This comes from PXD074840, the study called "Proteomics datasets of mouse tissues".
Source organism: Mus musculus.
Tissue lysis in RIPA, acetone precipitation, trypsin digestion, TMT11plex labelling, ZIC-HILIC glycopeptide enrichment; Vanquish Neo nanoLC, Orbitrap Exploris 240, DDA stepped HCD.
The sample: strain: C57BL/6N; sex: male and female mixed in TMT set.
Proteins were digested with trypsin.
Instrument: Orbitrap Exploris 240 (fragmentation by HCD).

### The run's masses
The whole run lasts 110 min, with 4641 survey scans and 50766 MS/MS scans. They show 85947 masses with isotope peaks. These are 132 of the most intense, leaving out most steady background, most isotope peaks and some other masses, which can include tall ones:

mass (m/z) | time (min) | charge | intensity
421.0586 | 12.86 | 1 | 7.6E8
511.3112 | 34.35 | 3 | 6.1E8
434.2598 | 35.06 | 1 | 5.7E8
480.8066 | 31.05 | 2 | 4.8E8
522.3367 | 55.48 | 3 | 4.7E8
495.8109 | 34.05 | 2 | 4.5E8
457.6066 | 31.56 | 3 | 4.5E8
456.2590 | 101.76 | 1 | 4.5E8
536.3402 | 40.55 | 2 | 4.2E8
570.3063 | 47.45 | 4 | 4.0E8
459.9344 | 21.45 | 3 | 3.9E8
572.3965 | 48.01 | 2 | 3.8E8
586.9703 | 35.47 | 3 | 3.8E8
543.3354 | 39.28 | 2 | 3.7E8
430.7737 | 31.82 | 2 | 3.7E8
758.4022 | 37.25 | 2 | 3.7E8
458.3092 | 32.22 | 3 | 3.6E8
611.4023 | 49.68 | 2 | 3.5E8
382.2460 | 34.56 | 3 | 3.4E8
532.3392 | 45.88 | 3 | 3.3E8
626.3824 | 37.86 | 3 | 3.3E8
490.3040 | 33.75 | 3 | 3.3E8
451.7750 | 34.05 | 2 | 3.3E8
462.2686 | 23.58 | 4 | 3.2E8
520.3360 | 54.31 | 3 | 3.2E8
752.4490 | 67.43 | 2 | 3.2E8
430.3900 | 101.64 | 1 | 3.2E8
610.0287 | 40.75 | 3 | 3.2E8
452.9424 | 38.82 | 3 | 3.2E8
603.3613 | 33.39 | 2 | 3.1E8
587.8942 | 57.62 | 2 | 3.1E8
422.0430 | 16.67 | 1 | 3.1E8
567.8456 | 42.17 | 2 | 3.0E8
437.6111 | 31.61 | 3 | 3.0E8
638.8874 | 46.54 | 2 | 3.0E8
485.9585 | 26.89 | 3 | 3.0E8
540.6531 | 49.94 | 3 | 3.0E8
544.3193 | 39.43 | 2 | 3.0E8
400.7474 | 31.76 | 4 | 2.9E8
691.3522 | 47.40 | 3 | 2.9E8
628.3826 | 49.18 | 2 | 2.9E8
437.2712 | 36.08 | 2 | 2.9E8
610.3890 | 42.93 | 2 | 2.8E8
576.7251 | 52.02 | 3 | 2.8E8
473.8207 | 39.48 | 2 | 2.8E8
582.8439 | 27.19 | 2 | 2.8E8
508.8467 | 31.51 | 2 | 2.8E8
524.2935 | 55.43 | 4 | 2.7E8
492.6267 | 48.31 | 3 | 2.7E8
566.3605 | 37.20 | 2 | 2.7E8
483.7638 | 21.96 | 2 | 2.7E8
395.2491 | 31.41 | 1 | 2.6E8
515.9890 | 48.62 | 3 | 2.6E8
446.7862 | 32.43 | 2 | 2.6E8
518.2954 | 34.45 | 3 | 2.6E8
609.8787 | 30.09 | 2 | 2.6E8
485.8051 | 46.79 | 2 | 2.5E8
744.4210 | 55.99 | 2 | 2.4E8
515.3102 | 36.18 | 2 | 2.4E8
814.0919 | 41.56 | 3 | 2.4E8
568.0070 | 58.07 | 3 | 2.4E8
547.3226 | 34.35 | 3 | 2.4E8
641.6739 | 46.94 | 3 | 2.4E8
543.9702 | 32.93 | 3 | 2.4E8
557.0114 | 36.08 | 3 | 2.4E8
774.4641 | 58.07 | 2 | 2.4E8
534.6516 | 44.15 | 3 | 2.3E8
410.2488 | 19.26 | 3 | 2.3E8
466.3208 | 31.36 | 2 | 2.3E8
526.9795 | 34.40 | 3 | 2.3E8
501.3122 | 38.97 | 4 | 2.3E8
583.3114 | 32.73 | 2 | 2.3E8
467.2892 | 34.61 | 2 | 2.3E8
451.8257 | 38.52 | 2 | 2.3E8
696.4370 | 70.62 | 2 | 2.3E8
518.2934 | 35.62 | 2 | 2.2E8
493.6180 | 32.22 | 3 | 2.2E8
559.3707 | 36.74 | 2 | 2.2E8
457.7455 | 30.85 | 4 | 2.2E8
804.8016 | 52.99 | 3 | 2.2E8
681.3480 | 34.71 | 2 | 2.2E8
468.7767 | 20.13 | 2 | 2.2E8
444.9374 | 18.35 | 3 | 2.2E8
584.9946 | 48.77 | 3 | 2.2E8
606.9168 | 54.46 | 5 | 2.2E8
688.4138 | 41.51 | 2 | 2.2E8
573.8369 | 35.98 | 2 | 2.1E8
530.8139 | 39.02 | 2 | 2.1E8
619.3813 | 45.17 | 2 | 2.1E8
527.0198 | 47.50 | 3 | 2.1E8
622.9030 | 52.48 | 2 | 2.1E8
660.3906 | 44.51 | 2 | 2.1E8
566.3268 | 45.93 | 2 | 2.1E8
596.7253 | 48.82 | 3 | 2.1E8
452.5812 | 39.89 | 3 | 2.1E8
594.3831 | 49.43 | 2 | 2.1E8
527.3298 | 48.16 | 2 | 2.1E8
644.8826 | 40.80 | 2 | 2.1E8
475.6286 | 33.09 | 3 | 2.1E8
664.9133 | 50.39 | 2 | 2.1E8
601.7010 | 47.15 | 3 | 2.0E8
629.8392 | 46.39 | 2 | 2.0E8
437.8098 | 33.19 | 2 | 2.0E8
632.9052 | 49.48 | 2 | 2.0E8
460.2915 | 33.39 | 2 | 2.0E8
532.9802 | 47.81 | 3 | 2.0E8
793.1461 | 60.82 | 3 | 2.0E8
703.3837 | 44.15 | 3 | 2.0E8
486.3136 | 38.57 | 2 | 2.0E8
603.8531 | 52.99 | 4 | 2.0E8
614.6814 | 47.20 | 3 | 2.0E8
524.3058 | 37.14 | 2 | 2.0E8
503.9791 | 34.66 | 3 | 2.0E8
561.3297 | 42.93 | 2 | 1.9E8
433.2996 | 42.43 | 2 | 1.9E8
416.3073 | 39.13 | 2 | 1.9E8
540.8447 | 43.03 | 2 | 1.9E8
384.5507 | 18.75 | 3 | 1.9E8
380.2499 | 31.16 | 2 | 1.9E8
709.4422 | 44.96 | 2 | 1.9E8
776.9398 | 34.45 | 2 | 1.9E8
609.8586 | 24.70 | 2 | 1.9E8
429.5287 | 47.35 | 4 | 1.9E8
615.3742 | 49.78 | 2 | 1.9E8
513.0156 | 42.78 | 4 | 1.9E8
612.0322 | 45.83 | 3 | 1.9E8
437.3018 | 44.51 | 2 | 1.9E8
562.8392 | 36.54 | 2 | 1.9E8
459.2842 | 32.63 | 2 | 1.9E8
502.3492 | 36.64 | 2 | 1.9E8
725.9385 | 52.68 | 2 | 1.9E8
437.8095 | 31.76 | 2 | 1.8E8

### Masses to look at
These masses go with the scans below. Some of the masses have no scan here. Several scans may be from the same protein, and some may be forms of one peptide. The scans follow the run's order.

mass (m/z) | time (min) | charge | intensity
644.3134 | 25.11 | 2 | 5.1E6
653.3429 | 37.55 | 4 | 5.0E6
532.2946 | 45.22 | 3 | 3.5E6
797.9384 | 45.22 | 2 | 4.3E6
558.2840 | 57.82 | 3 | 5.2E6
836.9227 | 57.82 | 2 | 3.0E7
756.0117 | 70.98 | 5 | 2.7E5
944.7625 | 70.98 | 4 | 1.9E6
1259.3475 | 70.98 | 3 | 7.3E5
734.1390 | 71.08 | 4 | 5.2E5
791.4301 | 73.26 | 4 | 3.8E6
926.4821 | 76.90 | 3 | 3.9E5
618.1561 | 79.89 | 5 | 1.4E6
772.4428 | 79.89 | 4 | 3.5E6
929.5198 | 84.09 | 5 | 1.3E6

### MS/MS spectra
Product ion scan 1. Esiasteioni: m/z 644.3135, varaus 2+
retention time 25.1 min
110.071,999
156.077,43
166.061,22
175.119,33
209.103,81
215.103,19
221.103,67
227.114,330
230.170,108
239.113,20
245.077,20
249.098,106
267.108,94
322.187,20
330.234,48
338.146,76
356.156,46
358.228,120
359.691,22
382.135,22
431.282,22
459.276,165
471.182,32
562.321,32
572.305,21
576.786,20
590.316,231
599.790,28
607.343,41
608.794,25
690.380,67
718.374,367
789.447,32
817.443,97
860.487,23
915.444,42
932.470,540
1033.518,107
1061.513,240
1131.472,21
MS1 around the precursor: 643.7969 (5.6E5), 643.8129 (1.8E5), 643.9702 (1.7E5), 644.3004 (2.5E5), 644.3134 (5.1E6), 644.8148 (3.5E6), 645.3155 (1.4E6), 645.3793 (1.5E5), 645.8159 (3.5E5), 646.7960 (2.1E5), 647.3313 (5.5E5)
Suggested sequence: (+229.16)-QTMQVDEHA, confident
From: 3-ketoacyl-CoA thiolase, mitochondrial (Acaa2, Q8BWT1)
What each peak is:
110.071,999 = immonium H
156.077,43 = unassigned
166.061,22 = unassigned
175.119,33 = unassigned
209.103,81 = y2-H2O
215.103,19 = int(VD)
221.103,67 = unassigned
227.114,330 = y2
230.170,108 = cleaved tag
239.113,20 = int(EH-CO)
245.077,20 = int(DE)
249.098,106 = int(EH-H2O)
267.108,94 = int(EH)
322.187,20 = unassigned
330.234,48 = a1
338.146,76 = y3-H2O
356.156,46 = y3
358.228,120 = b1
359.691,22 = unassigned
382.135,22 = int(DEH)
431.282,22 = a2
459.276,165 = b2
471.182,32 = y4
562.321,32 = a3
572.305,21 = b3-H2O
576.786,20 = unassigned
590.316,231 = b3
599.790,28 = b8^2
607.343,41 = unassigned
608.794,25 = unassigned
690.380,67 = a4
718.374,367 = b4
789.447,32 = a5
817.443,97 = b5
860.487,23 = unassigned
915.444,42 = b6-NH3
932.470,540 = b6
1033.518,107 = a7
1061.513,240 = b7
1131.472,21 = unassigned

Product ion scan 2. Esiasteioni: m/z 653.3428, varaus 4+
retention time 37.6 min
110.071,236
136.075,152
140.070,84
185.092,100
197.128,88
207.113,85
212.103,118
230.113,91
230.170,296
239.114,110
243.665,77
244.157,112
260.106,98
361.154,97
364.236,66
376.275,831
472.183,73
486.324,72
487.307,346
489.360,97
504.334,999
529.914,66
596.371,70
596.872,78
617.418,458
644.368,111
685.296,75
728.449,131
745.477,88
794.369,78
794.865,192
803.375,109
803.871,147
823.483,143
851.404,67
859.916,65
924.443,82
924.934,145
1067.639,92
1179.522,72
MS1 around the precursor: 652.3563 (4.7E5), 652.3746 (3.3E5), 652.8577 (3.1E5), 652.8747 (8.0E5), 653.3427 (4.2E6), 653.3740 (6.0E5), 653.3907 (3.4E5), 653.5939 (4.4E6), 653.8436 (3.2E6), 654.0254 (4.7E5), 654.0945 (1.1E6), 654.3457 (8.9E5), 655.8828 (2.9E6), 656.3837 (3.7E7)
Suggested sequence: QTMQVDEHARPQTTLEQLQK(+229.16), fairly confident
From: 3-ketoacyl-CoA thiolase, mitochondrial (Acaa2, Q8BWT1)
What each peak is:
110.071,236 = immonium H
136.075,152 = unassigned
140.070,84 = unassigned
185.092,100 = unassigned
197.128,88 = unassigned
207.113,85 = unassigned
212.103,118 = b2-H2O
230.113,91 = b2
230.170,296 = cleaved tag
239.114,110 = unassigned
243.665,77 = unassigned
244.157,112 = y2-NH3^2
260.106,98 = int(MQ)
361.154,97 = b3
364.236,66 = unassigned
376.275,831 = y1
472.183,73 = b4-NH3
486.324,72 = y2-H2O
487.307,346 = y2-NH3
489.360,97 = unassigned
504.334,999 = y2
529.914,66 = unassigned
596.371,70 = unassigned
596.872,78 = unassigned
617.418,458 = y3
644.368,111 = unassigned
685.296,75 = b6-H2O
728.449,131 = y4-NH3
745.477,88 = y4
794.369,78 = unassigned
794.865,192 = unassigned
803.375,109 = b14-H2O^2
803.871,147 = b14-NH3^2
823.483,143 = unassigned
851.404,67 = unassigned
859.916,65 = b15-H2O^2
924.443,82 = b16-H2O^2
924.934,145 = b16-NH3^2
1067.639,92 = unassigned
1179.522,72 = b10-NH3

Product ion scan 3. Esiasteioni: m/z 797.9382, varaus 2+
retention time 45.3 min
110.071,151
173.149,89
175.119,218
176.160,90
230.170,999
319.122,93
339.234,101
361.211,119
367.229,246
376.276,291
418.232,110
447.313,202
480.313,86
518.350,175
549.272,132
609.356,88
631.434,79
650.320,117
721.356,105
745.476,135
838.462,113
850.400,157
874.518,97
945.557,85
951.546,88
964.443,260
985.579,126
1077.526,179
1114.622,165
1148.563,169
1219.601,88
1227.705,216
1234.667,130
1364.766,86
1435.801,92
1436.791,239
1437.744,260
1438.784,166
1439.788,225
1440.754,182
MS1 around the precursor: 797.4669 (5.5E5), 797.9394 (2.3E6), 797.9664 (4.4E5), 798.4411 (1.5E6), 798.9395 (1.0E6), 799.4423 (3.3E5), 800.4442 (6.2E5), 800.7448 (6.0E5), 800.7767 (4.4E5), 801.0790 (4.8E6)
Suggested sequence: (+229.16)-MGMTAENLAAK(+229.16), confident
From: 3-ketoacyl-CoA thiolase, mitochondrial (Acaa2, Q8BWT1)
What each peak is:
110.071,151 = unassigned
173.149,89 = unassigned
175.119,218 = unassigned
176.160,90 = unassigned
230.170,999 = cleaved tag
319.122,93 = unassigned
339.234,101 = unassigned
361.211,119 = b1
367.229,246 = unassigned
376.276,291 = y1
418.232,110 = b2
447.313,202 = y2
480.313,86 = unassigned
518.350,175 = y3
549.272,132 = b3
609.356,88 = unassigned
631.434,79 = y4
650.320,117 = b4
721.356,105 = b5
745.476,135 = y5
838.462,113 = unassigned
850.400,157 = b6
874.518,97 = y6
945.557,85 = y7
951.546,88 = unassigned
964.443,260 = b7
985.579,126 = unassigned
1077.526,179 = b8
1114.622,165 = unassigned
1148.563,169 = b9
1219.601,88 = b10
1227.705,216 = unassigned
1234.667,130 = y10
1364.766,86 = unassigned
1435.801,92 = unassigned
1436.791,239 = unassigned
1437.744,260 = unassigned
1438.784,166 = unassigned
1439.788,225 = unassigned
1440.754,182 = unassigned

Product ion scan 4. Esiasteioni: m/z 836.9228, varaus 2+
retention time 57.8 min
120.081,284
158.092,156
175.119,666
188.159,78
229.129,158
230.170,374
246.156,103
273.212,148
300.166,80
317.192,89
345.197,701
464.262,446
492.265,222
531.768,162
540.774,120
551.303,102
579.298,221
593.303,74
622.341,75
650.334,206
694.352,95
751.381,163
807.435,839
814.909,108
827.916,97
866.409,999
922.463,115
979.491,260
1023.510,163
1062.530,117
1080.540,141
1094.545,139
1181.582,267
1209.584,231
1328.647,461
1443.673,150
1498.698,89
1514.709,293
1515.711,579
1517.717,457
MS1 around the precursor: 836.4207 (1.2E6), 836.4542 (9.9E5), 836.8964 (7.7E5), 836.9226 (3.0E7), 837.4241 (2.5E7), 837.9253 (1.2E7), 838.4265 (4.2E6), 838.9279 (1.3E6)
Suggested sequence: (+229.16)-DFSATDLTEFAAR, confident
From: 3-ketoacyl-CoA thiolase, mitochondrial (Acaa2, Q8BWT1)
What each peak is:
120.081,284 = immonium F
158.092,156 = y1-NH3
175.119,666 = y1
188.159,78 = unassigned
229.129,158 = y2-NH3
230.170,374 = cleaved tag
246.156,103 = y2
273.212,148 = unassigned
300.166,80 = y3-NH3
317.192,89 = y3
345.197,701 = b1
464.262,446 = y4
492.265,222 = b2
531.768,162 = unassigned
540.774,120 = unassigned
551.303,102 = a3
579.298,221 = b3
593.303,74 = y5
622.341,75 = a4
650.334,206 = b4
694.352,95 = y6
751.381,163 = b5
807.435,839 = y7
814.909,108 = unassigned
827.916,97 = p-H2O^2
866.409,999 = b6
922.463,115 = y8
979.491,260 = b7
1023.510,163 = y9
1062.530,117 = b8-H2O
1080.540,141 = b8
1094.545,139 = y10
1181.582,267 = y11
1209.584,231 = b9
1328.647,461 = y12
1443.673,150 = unassigned
1498.698,89 = unassigned
1514.709,293 = unassigned
1515.711,579 = unassigned
1517.717,457 = unassigned

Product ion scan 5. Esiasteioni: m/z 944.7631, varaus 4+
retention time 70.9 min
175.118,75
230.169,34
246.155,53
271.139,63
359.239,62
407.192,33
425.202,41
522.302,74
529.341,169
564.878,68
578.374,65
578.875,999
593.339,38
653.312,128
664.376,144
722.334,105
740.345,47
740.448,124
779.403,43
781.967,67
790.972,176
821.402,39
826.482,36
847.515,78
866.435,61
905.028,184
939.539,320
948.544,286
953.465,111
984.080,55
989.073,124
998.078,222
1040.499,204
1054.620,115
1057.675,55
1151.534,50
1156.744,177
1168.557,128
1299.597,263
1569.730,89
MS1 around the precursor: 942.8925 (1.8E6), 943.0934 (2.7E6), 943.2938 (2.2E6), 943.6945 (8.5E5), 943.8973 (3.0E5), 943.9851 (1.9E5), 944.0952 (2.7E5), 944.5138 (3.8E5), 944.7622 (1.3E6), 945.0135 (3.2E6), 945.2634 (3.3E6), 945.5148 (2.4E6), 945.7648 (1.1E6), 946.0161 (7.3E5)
Suggested sequence: (+229.16)-AALSAGK(+229.16)VPPETIDSVIVGNVMQSSSDAAYLAR, confident
From: 3-ketoacyl-CoA thiolase, mitochondrial (Acaa2, Q8BWT1)
What each peak is:
175.118,75 = y1
230.169,34 = cleaved tag
246.155,53 = y2
271.139,63 = int(VGN)
359.239,62 = y3
407.192,33 = unassigned
425.202,41 = int(PPET)
522.302,74 = y4
529.341,169 = b7^2
564.878,68 = unassigned
578.374,65 = unassigned
578.875,999 = b8^2
593.339,38 = y5
653.312,128 = int(PPETID)
664.376,144 = y6
722.334,105 = unassigned
740.345,47 = unassigned
740.448,124 = b11^2
779.403,43 = y7
781.967,67 = b12-H2O^2
790.972,176 = b12^2
821.402,39 = unassigned
826.482,36 = unassigned
847.515,78 = b13^2
866.435,61 = y8
905.028,184 = b14^2
939.539,320 = b15-H2O^2
948.544,286 = b15^2
953.465,111 = y9
984.080,55 = unassigned
989.073,124 = b16-H2O^2
998.078,222 = b16^2
1040.499,204 = y10
1054.620,115 = b17^2
1057.675,55 = b7
1151.534,50 = y11-NH3
1156.744,177 = b8
1168.557,128 = y11
1299.597,263 = y12
1569.730,89 = y15

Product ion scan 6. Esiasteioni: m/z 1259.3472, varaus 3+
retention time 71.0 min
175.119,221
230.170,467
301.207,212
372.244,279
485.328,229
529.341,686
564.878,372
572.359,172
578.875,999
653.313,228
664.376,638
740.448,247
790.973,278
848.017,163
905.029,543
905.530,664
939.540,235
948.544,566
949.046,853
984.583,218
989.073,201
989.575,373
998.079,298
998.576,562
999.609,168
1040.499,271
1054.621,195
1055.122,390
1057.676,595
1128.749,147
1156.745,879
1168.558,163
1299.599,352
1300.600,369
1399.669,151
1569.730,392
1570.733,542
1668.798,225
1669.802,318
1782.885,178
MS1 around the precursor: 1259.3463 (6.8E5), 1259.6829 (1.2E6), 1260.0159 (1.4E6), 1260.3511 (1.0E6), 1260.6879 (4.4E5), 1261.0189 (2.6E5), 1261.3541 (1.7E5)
Same neutral mass as scan 5, in a different charge state and at about the same time. Recurring here: that scan's b16^2, b17^2, y1, y6, y10, y11, y12 and y15.
Suggested sequence: (+229.16)-AALSAGK(+229.16)VPPETIDSVIVGNVMQSSSDAAYLAR, confident
From: 3-ketoacyl-CoA thiolase, mitochondrial (Acaa2, Q8BWT1)
What each peak is:
175.119,221 = y1
230.170,467 = cleaved tag
301.207,212 = b1
372.244,279 = b2
485.328,229 = b3
529.341,686 = b7^2
564.878,372 = unassigned
572.359,172 = b4
578.875,999 = b8^2
653.313,228 = int(PPETID)
664.376,638 = y6
740.448,247 = b11^2
790.973,278 = b12^2
848.017,163 = unassigned
905.029,543 = b14^2
905.530,664 = b14^2 M+1
939.540,235 = b15-H2O^2
948.544,566 = b15^2
949.046,853 = b15^2 M+1
984.583,218 = unassigned
989.073,201 = b16-H2O^2
989.575,373 = b16-H2O^2 M+1
998.079,298 = b16^2
998.576,562 = b16^2 M+1
999.609,168 = unassigned
1040.499,271 = y10
1054.621,195 = b17^2
1055.122,390 = b17^2 M+1
1057.676,595 = b7
1128.749,147 = a8
1156.745,879 = b8
1168.558,163 = y11
1299.599,352 = y12
1300.600,369 = y12 M+1
1399.669,151 = unassigned
1569.730,392 = y15
1570.733,542 = y15 M+1
1668.798,225 = y16
1669.802,318 = y16 M+1
1782.885,178 = unassigned

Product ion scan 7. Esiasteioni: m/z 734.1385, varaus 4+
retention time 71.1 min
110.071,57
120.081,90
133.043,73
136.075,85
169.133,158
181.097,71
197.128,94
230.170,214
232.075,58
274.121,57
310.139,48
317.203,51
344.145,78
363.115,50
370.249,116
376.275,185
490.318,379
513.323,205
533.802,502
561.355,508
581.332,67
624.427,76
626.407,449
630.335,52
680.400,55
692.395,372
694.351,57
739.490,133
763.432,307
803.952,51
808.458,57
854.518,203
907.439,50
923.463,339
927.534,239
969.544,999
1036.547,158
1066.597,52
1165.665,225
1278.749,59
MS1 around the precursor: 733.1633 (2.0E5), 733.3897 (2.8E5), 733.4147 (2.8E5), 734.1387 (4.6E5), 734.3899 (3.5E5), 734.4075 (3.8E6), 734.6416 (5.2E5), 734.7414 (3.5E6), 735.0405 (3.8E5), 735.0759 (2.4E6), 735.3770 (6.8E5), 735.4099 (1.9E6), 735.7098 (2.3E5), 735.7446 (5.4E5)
Suggested sequence: RTPFGAYGGLLK(+229.16)DFSATDLTEFAAR, tentative
From: 3-ketoacyl-CoA thiolase, mitochondrial (Acaa2, Q8BWT1), if the peptide is right
What each peak is:
110.071,57 = unassigned
120.081,90 = immonium F
133.043,73 = unassigned
136.075,85 = immonium Y
169.133,158 = unassigned
181.097,71 = unassigned
197.128,94 = unassigned
230.170,214 = cleaved tag
232.075,58 = unassigned
274.121,57 = unassigned
310.139,48 = unassigned
317.203,51 = unassigned
344.145,78 = unassigned
363.115,50 = unassigned
370.249,116 = unassigned
376.275,185 = unassigned
490.318,379 = unassigned
513.323,205 = unassigned
533.802,502 = unassigned
561.355,508 = unassigned
581.332,67 = unassigned
624.427,76 = unassigned
626.407,449 = unassigned
630.335,52 = b6
680.400,55 = unassigned
692.395,372 = unassigned
694.351,57 = y6
739.490,133 = unassigned
763.432,307 = unassigned
803.952,51 = unassigned
808.458,57 = unassigned
854.518,203 = unassigned
907.439,50 = b9
923.463,339 = unassigned
927.534,239 = unassigned
969.544,999 = unassigned
1036.547,158 = unassigned
1066.597,52 = unassigned
1165.665,225 = unassigned
1278.749,59 = unassigned

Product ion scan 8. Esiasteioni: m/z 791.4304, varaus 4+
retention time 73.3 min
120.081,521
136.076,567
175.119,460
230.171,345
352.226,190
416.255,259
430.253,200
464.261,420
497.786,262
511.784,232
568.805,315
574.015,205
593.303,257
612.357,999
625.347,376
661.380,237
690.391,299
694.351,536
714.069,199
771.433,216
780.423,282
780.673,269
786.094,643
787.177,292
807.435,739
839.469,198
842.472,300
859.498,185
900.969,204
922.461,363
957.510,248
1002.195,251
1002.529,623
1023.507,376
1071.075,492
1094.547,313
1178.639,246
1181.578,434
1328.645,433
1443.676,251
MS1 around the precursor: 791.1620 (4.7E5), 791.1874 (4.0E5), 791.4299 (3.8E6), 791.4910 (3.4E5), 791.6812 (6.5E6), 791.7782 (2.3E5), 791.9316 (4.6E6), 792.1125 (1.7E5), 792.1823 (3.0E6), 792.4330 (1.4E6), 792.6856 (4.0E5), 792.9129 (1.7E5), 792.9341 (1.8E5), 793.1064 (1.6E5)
Against scan 4, this peptide measures about 1489.86 Da heavier. Recurring here: scan 4's y5, y6, y7, y8, y9, y10, y11 and y12.
Suggested sequence: (+229.16)-RTPFGAYGGLLK(+229.16)DFSATDLTEFAAR, confident
From: 3-ketoacyl-CoA thiolase, mitochondrial (Acaa2, Q8BWT1)
What each peak is:
120.081,521 = immonium F
136.076,567 = immonium Y
175.119,460 = y1
230.171,345 = cleaved tag
352.226,190 = unassigned
416.255,259 = unassigned
430.253,200 = b6^2
464.261,420 = y4
497.786,262 = unassigned
511.784,232 = b7^2
568.805,315 = b9^2
574.015,205 = b12^3
593.303,257 = y5
612.357,999 = b13^3
625.347,376 = b10^2
661.380,237 = b14^3
690.391,299 = b15^3
694.351,536 = y6
714.069,199 = b16^3
771.433,216 = b5-NH3
780.423,282 = unassigned
780.673,269 = unassigned
786.094,643 = b18^3
787.177,292 = p-NH3^4
807.435,739 = y7
839.469,198 = unassigned
842.472,300 = b6-NH3
859.498,185 = b6
900.969,204 = y14^2
922.461,363 = y8
957.510,248 = y15^2
1002.195,251 = unassigned
1002.529,623 = unassigned
1023.507,376 = y9
1071.075,492 = y18^2
1094.547,313 = y10
1178.639,246 = b18^2
1181.578,434 = y11
1328.645,433 = y12
1443.676,251 = y13

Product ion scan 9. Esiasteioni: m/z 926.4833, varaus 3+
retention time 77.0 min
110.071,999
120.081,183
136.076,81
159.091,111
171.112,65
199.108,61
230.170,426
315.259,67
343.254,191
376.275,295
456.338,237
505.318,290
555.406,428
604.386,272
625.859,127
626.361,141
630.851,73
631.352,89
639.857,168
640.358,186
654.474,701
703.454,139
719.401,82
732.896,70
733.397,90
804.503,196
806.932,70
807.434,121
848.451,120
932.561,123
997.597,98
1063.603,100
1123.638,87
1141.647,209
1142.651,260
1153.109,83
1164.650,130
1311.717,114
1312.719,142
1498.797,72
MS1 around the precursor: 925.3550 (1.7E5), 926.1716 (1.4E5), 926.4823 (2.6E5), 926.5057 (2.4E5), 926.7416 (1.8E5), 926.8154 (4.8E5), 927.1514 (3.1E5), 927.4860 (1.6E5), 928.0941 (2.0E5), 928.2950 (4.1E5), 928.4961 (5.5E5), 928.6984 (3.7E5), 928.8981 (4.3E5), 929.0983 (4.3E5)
Suggested sequence: TPFGAYGGLLK(+229.16)DFSATDLTEFAAR, tentative
From: 3-ketoacyl-CoA thiolase, mitochondrial (Acaa2, Q8BWT1), if the peptide is right
What each peak is:
110.071,999 = unassigned
120.081,183 = immonium F
136.076,81 = immonium Y
159.091,111 = unassigned
171.112,65 = a2
199.108,61 = b2
230.170,426 = cleaved tag
315.259,67 = unassigned
343.254,191 = unassigned
376.275,295 = unassigned
456.338,237 = unassigned
505.318,290 = unassigned
555.406,428 = unassigned
604.386,272 = unassigned
625.859,127 = unassigned
626.361,141 = unassigned
630.851,73 = unassigned
631.352,89 = unassigned
639.857,168 = unassigned
640.358,186 = unassigned
654.474,701 = unassigned
703.454,139 = unassigned
719.401,82 = unassigned
732.896,70 = unassigned
733.397,90 = unassigned
804.503,196 = unassigned
806.932,70 = unassigned
807.434,121 = y7
848.451,120 = unassigned
932.561,123 = unassigned
997.597,98 = unassigned
1063.603,100 = unassigned
1123.638,87 = unassigned
1141.647,209 = unassigned
1142.651,260 = unassigned
1153.109,83 = unassigned
1164.650,130 = unassigned
1311.717,114 = unassigned
1312.719,142 = unassigned
1498.797,72 = unassigned

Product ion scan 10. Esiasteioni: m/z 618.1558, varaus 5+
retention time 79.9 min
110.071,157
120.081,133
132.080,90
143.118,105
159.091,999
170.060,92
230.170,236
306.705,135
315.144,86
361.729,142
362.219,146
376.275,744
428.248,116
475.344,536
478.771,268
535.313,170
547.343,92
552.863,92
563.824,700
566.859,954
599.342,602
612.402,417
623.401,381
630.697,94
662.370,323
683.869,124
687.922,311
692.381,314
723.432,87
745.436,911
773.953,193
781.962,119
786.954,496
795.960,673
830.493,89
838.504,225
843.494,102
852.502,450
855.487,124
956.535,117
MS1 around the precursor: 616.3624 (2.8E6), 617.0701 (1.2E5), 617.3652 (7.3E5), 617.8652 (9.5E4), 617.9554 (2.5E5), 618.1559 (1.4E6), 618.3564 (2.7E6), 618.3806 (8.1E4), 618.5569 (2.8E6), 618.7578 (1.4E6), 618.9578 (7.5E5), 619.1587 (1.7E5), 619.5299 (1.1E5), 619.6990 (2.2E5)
Suggested sequence: (+229.16)-FGLDLK(+229.16)LEDTLWAGLTDQHVK(+229.16), confident
From: 3-ketoacyl-CoA thiolase, mitochondrial (Acaa2, Q8BWT1)
What each peak is:
110.071,157 = immonium H
120.081,133 = immonium F
132.080,90 = unassigned
143.118,105 = unassigned
159.091,999 = immonium W
170.060,92 = unassigned
230.170,236 = cleaved tag
306.705,135 = y3^2
315.144,86 = int(WAG)
361.729,142 = unassigned
362.219,146 = y4-NH3^2
376.275,744 = y1
428.248,116 = y5^2
475.344,536 = y2
478.771,268 = y6^2
535.313,170 = y7^2
547.343,92 = b3
552.863,92 = unassigned
563.824,700 = y8^2
566.859,954 = b6^2
599.342,602 = y9^2
612.402,417 = y3
623.401,381 = b7^2
630.697,94 = unassigned
662.370,323 = b4
683.869,124 = y10-NH3^2
687.922,311 = b8^2
692.381,314 = y10^2
723.432,87 = y4-NH3
745.436,911 = b9^2
773.953,193 = unassigned
781.962,119 = unassigned
786.954,496 = b10-H2O^2
795.960,673 = b10^2
830.493,89 = unassigned
838.504,225 = unassigned
843.494,102 = b11-H2O^2
852.502,450 = b11^2
855.487,124 = y5
956.535,117 = y6

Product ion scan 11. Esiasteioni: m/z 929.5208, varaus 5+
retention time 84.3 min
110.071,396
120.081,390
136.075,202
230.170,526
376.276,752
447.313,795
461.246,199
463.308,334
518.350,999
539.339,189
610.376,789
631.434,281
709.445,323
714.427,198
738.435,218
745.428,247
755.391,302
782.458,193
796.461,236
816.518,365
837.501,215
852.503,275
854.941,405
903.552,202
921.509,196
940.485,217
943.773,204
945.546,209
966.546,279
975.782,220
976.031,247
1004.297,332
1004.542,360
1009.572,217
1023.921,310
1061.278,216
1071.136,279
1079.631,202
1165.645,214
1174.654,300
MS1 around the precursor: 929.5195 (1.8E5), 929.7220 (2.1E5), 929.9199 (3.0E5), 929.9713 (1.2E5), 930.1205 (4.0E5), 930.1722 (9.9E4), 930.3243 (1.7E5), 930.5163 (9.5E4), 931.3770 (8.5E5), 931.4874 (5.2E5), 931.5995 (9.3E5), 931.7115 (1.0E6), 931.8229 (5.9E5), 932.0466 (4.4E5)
Compared with scan 3, the neutral mass is about 3048.71 Da heavier. Shared peaks include scan 3's y1, y2, y3 and y4.
Suggested sequence: (+229.16)-FGLDLK(+229.16)LEDTLWAGLTDQHVK(+229.16)LPMGMTAENLAAK(+229.16), fairly confident
From: 3-ketoacyl-CoA thiolase, mitochondrial (Acaa2, Q8BWT1)
What each peak is:
110.071,396 = immonium H
120.081,390 = immonium F
136.075,202 = unassigned
230.170,526 = cleaved tag
376.276,752 = y1
447.313,795 = y2
461.246,199 = unassigned
463.308,334 = unassigned
518.350,999 = y3
539.339,189 = unassigned
610.376,789 = unassigned
631.434,281 = y4
709.445,323 = unassigned
714.427,198 = unassigned
738.435,218 = unassigned
745.428,247 = unassigned
755.391,302 = unassigned
782.458,193 = unassigned
796.461,236 = unassigned
816.518,365 = unassigned
837.501,215 = unassigned
852.503,275 = b11^2
854.941,405 = unassigned
903.552,202 = unassigned
921.509,196 = unassigned
940.485,217 = unassigned
943.773,204 = unassigned
945.546,209 = unassigned
966.546,279 = unassigned
975.782,220 = unassigned
976.031,247 = unassigned
1004.297,332 = unassigned
1004.542,360 = unassigned
1009.572,217 = b14^2
1023.921,310 = unassigned
1061.278,216 = b22^3
1071.136,279 = unassigned
1079.631,202 = unassigned
1165.645,214 = b17-NH3^2
1174.654,300 = unassigned

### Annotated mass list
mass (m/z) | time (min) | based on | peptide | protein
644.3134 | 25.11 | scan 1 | (+229.16)-QTMQVDEHA | Acaa2
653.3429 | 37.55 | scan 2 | QTMQVDEHARPQTTLEQLQK(+229.16) | Acaa2
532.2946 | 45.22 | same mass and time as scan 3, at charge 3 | (+229.16)-MGMTAENLAAK(+229.16) | Acaa2
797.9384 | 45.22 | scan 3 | (+229.16)-MGMTAENLAAK(+229.16) | Acaa2
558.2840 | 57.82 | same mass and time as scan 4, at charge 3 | (+229.16)-DFSATDLTEFAAR | Acaa2
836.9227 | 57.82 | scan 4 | (+229.16)-DFSATDLTEFAAR | Acaa2
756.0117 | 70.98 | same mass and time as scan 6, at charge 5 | (+229.16)-AALSAGK(+229.16)VPPETIDSVIVGNVMQSSSDAAYLAR | Acaa2
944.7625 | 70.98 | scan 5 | (+229.16)-AALSAGK(+229.16)VPPETIDSVIVGNVMQSSSDAAYLAR | Acaa2
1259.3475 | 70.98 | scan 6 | (+229.16)-AALSAGK(+229.16)VPPETIDSVIVGNVMQSSSDAAYLAR | Acaa2
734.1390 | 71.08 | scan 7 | RTPFGAYGGLLK(+229.16)DFSATDLTEFAAR (uncertain) | Acaa2, if the peptide is right
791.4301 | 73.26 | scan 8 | (+229.16)-RTPFGAYGGLLK(+229.16)DFSATDLTEFAAR | Acaa2
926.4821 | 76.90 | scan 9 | TPFGAYGGLLK(+229.16)DFSATDLTEFAAR (uncertain) | Acaa2, if the peptide is right
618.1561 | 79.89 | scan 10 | (+229.16)-FGLDLK(+229.16)LEDTLWAGLTDQHVK(+229.16) | Acaa2
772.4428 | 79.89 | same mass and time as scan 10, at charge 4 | (+229.16)-FGLDLK(+229.16)LEDTLWAGLTDQHVK(+229.16) | Acaa2
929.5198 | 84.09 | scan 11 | (+229.16)-FGLDLK(+229.16)LEDTLWAGLTDQHVK(+229.16)LPMGMTAENLAAK(+229.16) | Acaa2

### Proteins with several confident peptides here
- Scans 1, 2, 3, 4, 5, 6, 8, 10 and 11: 8 peptides of 3-ketoacyl-CoA thiolase, mitochondrial (Acaa2, Q8BWT1). These scans cover residues 14-71, 138-171 and 215-234 of its 397 residues. Scans 7 and 9 may belong here too.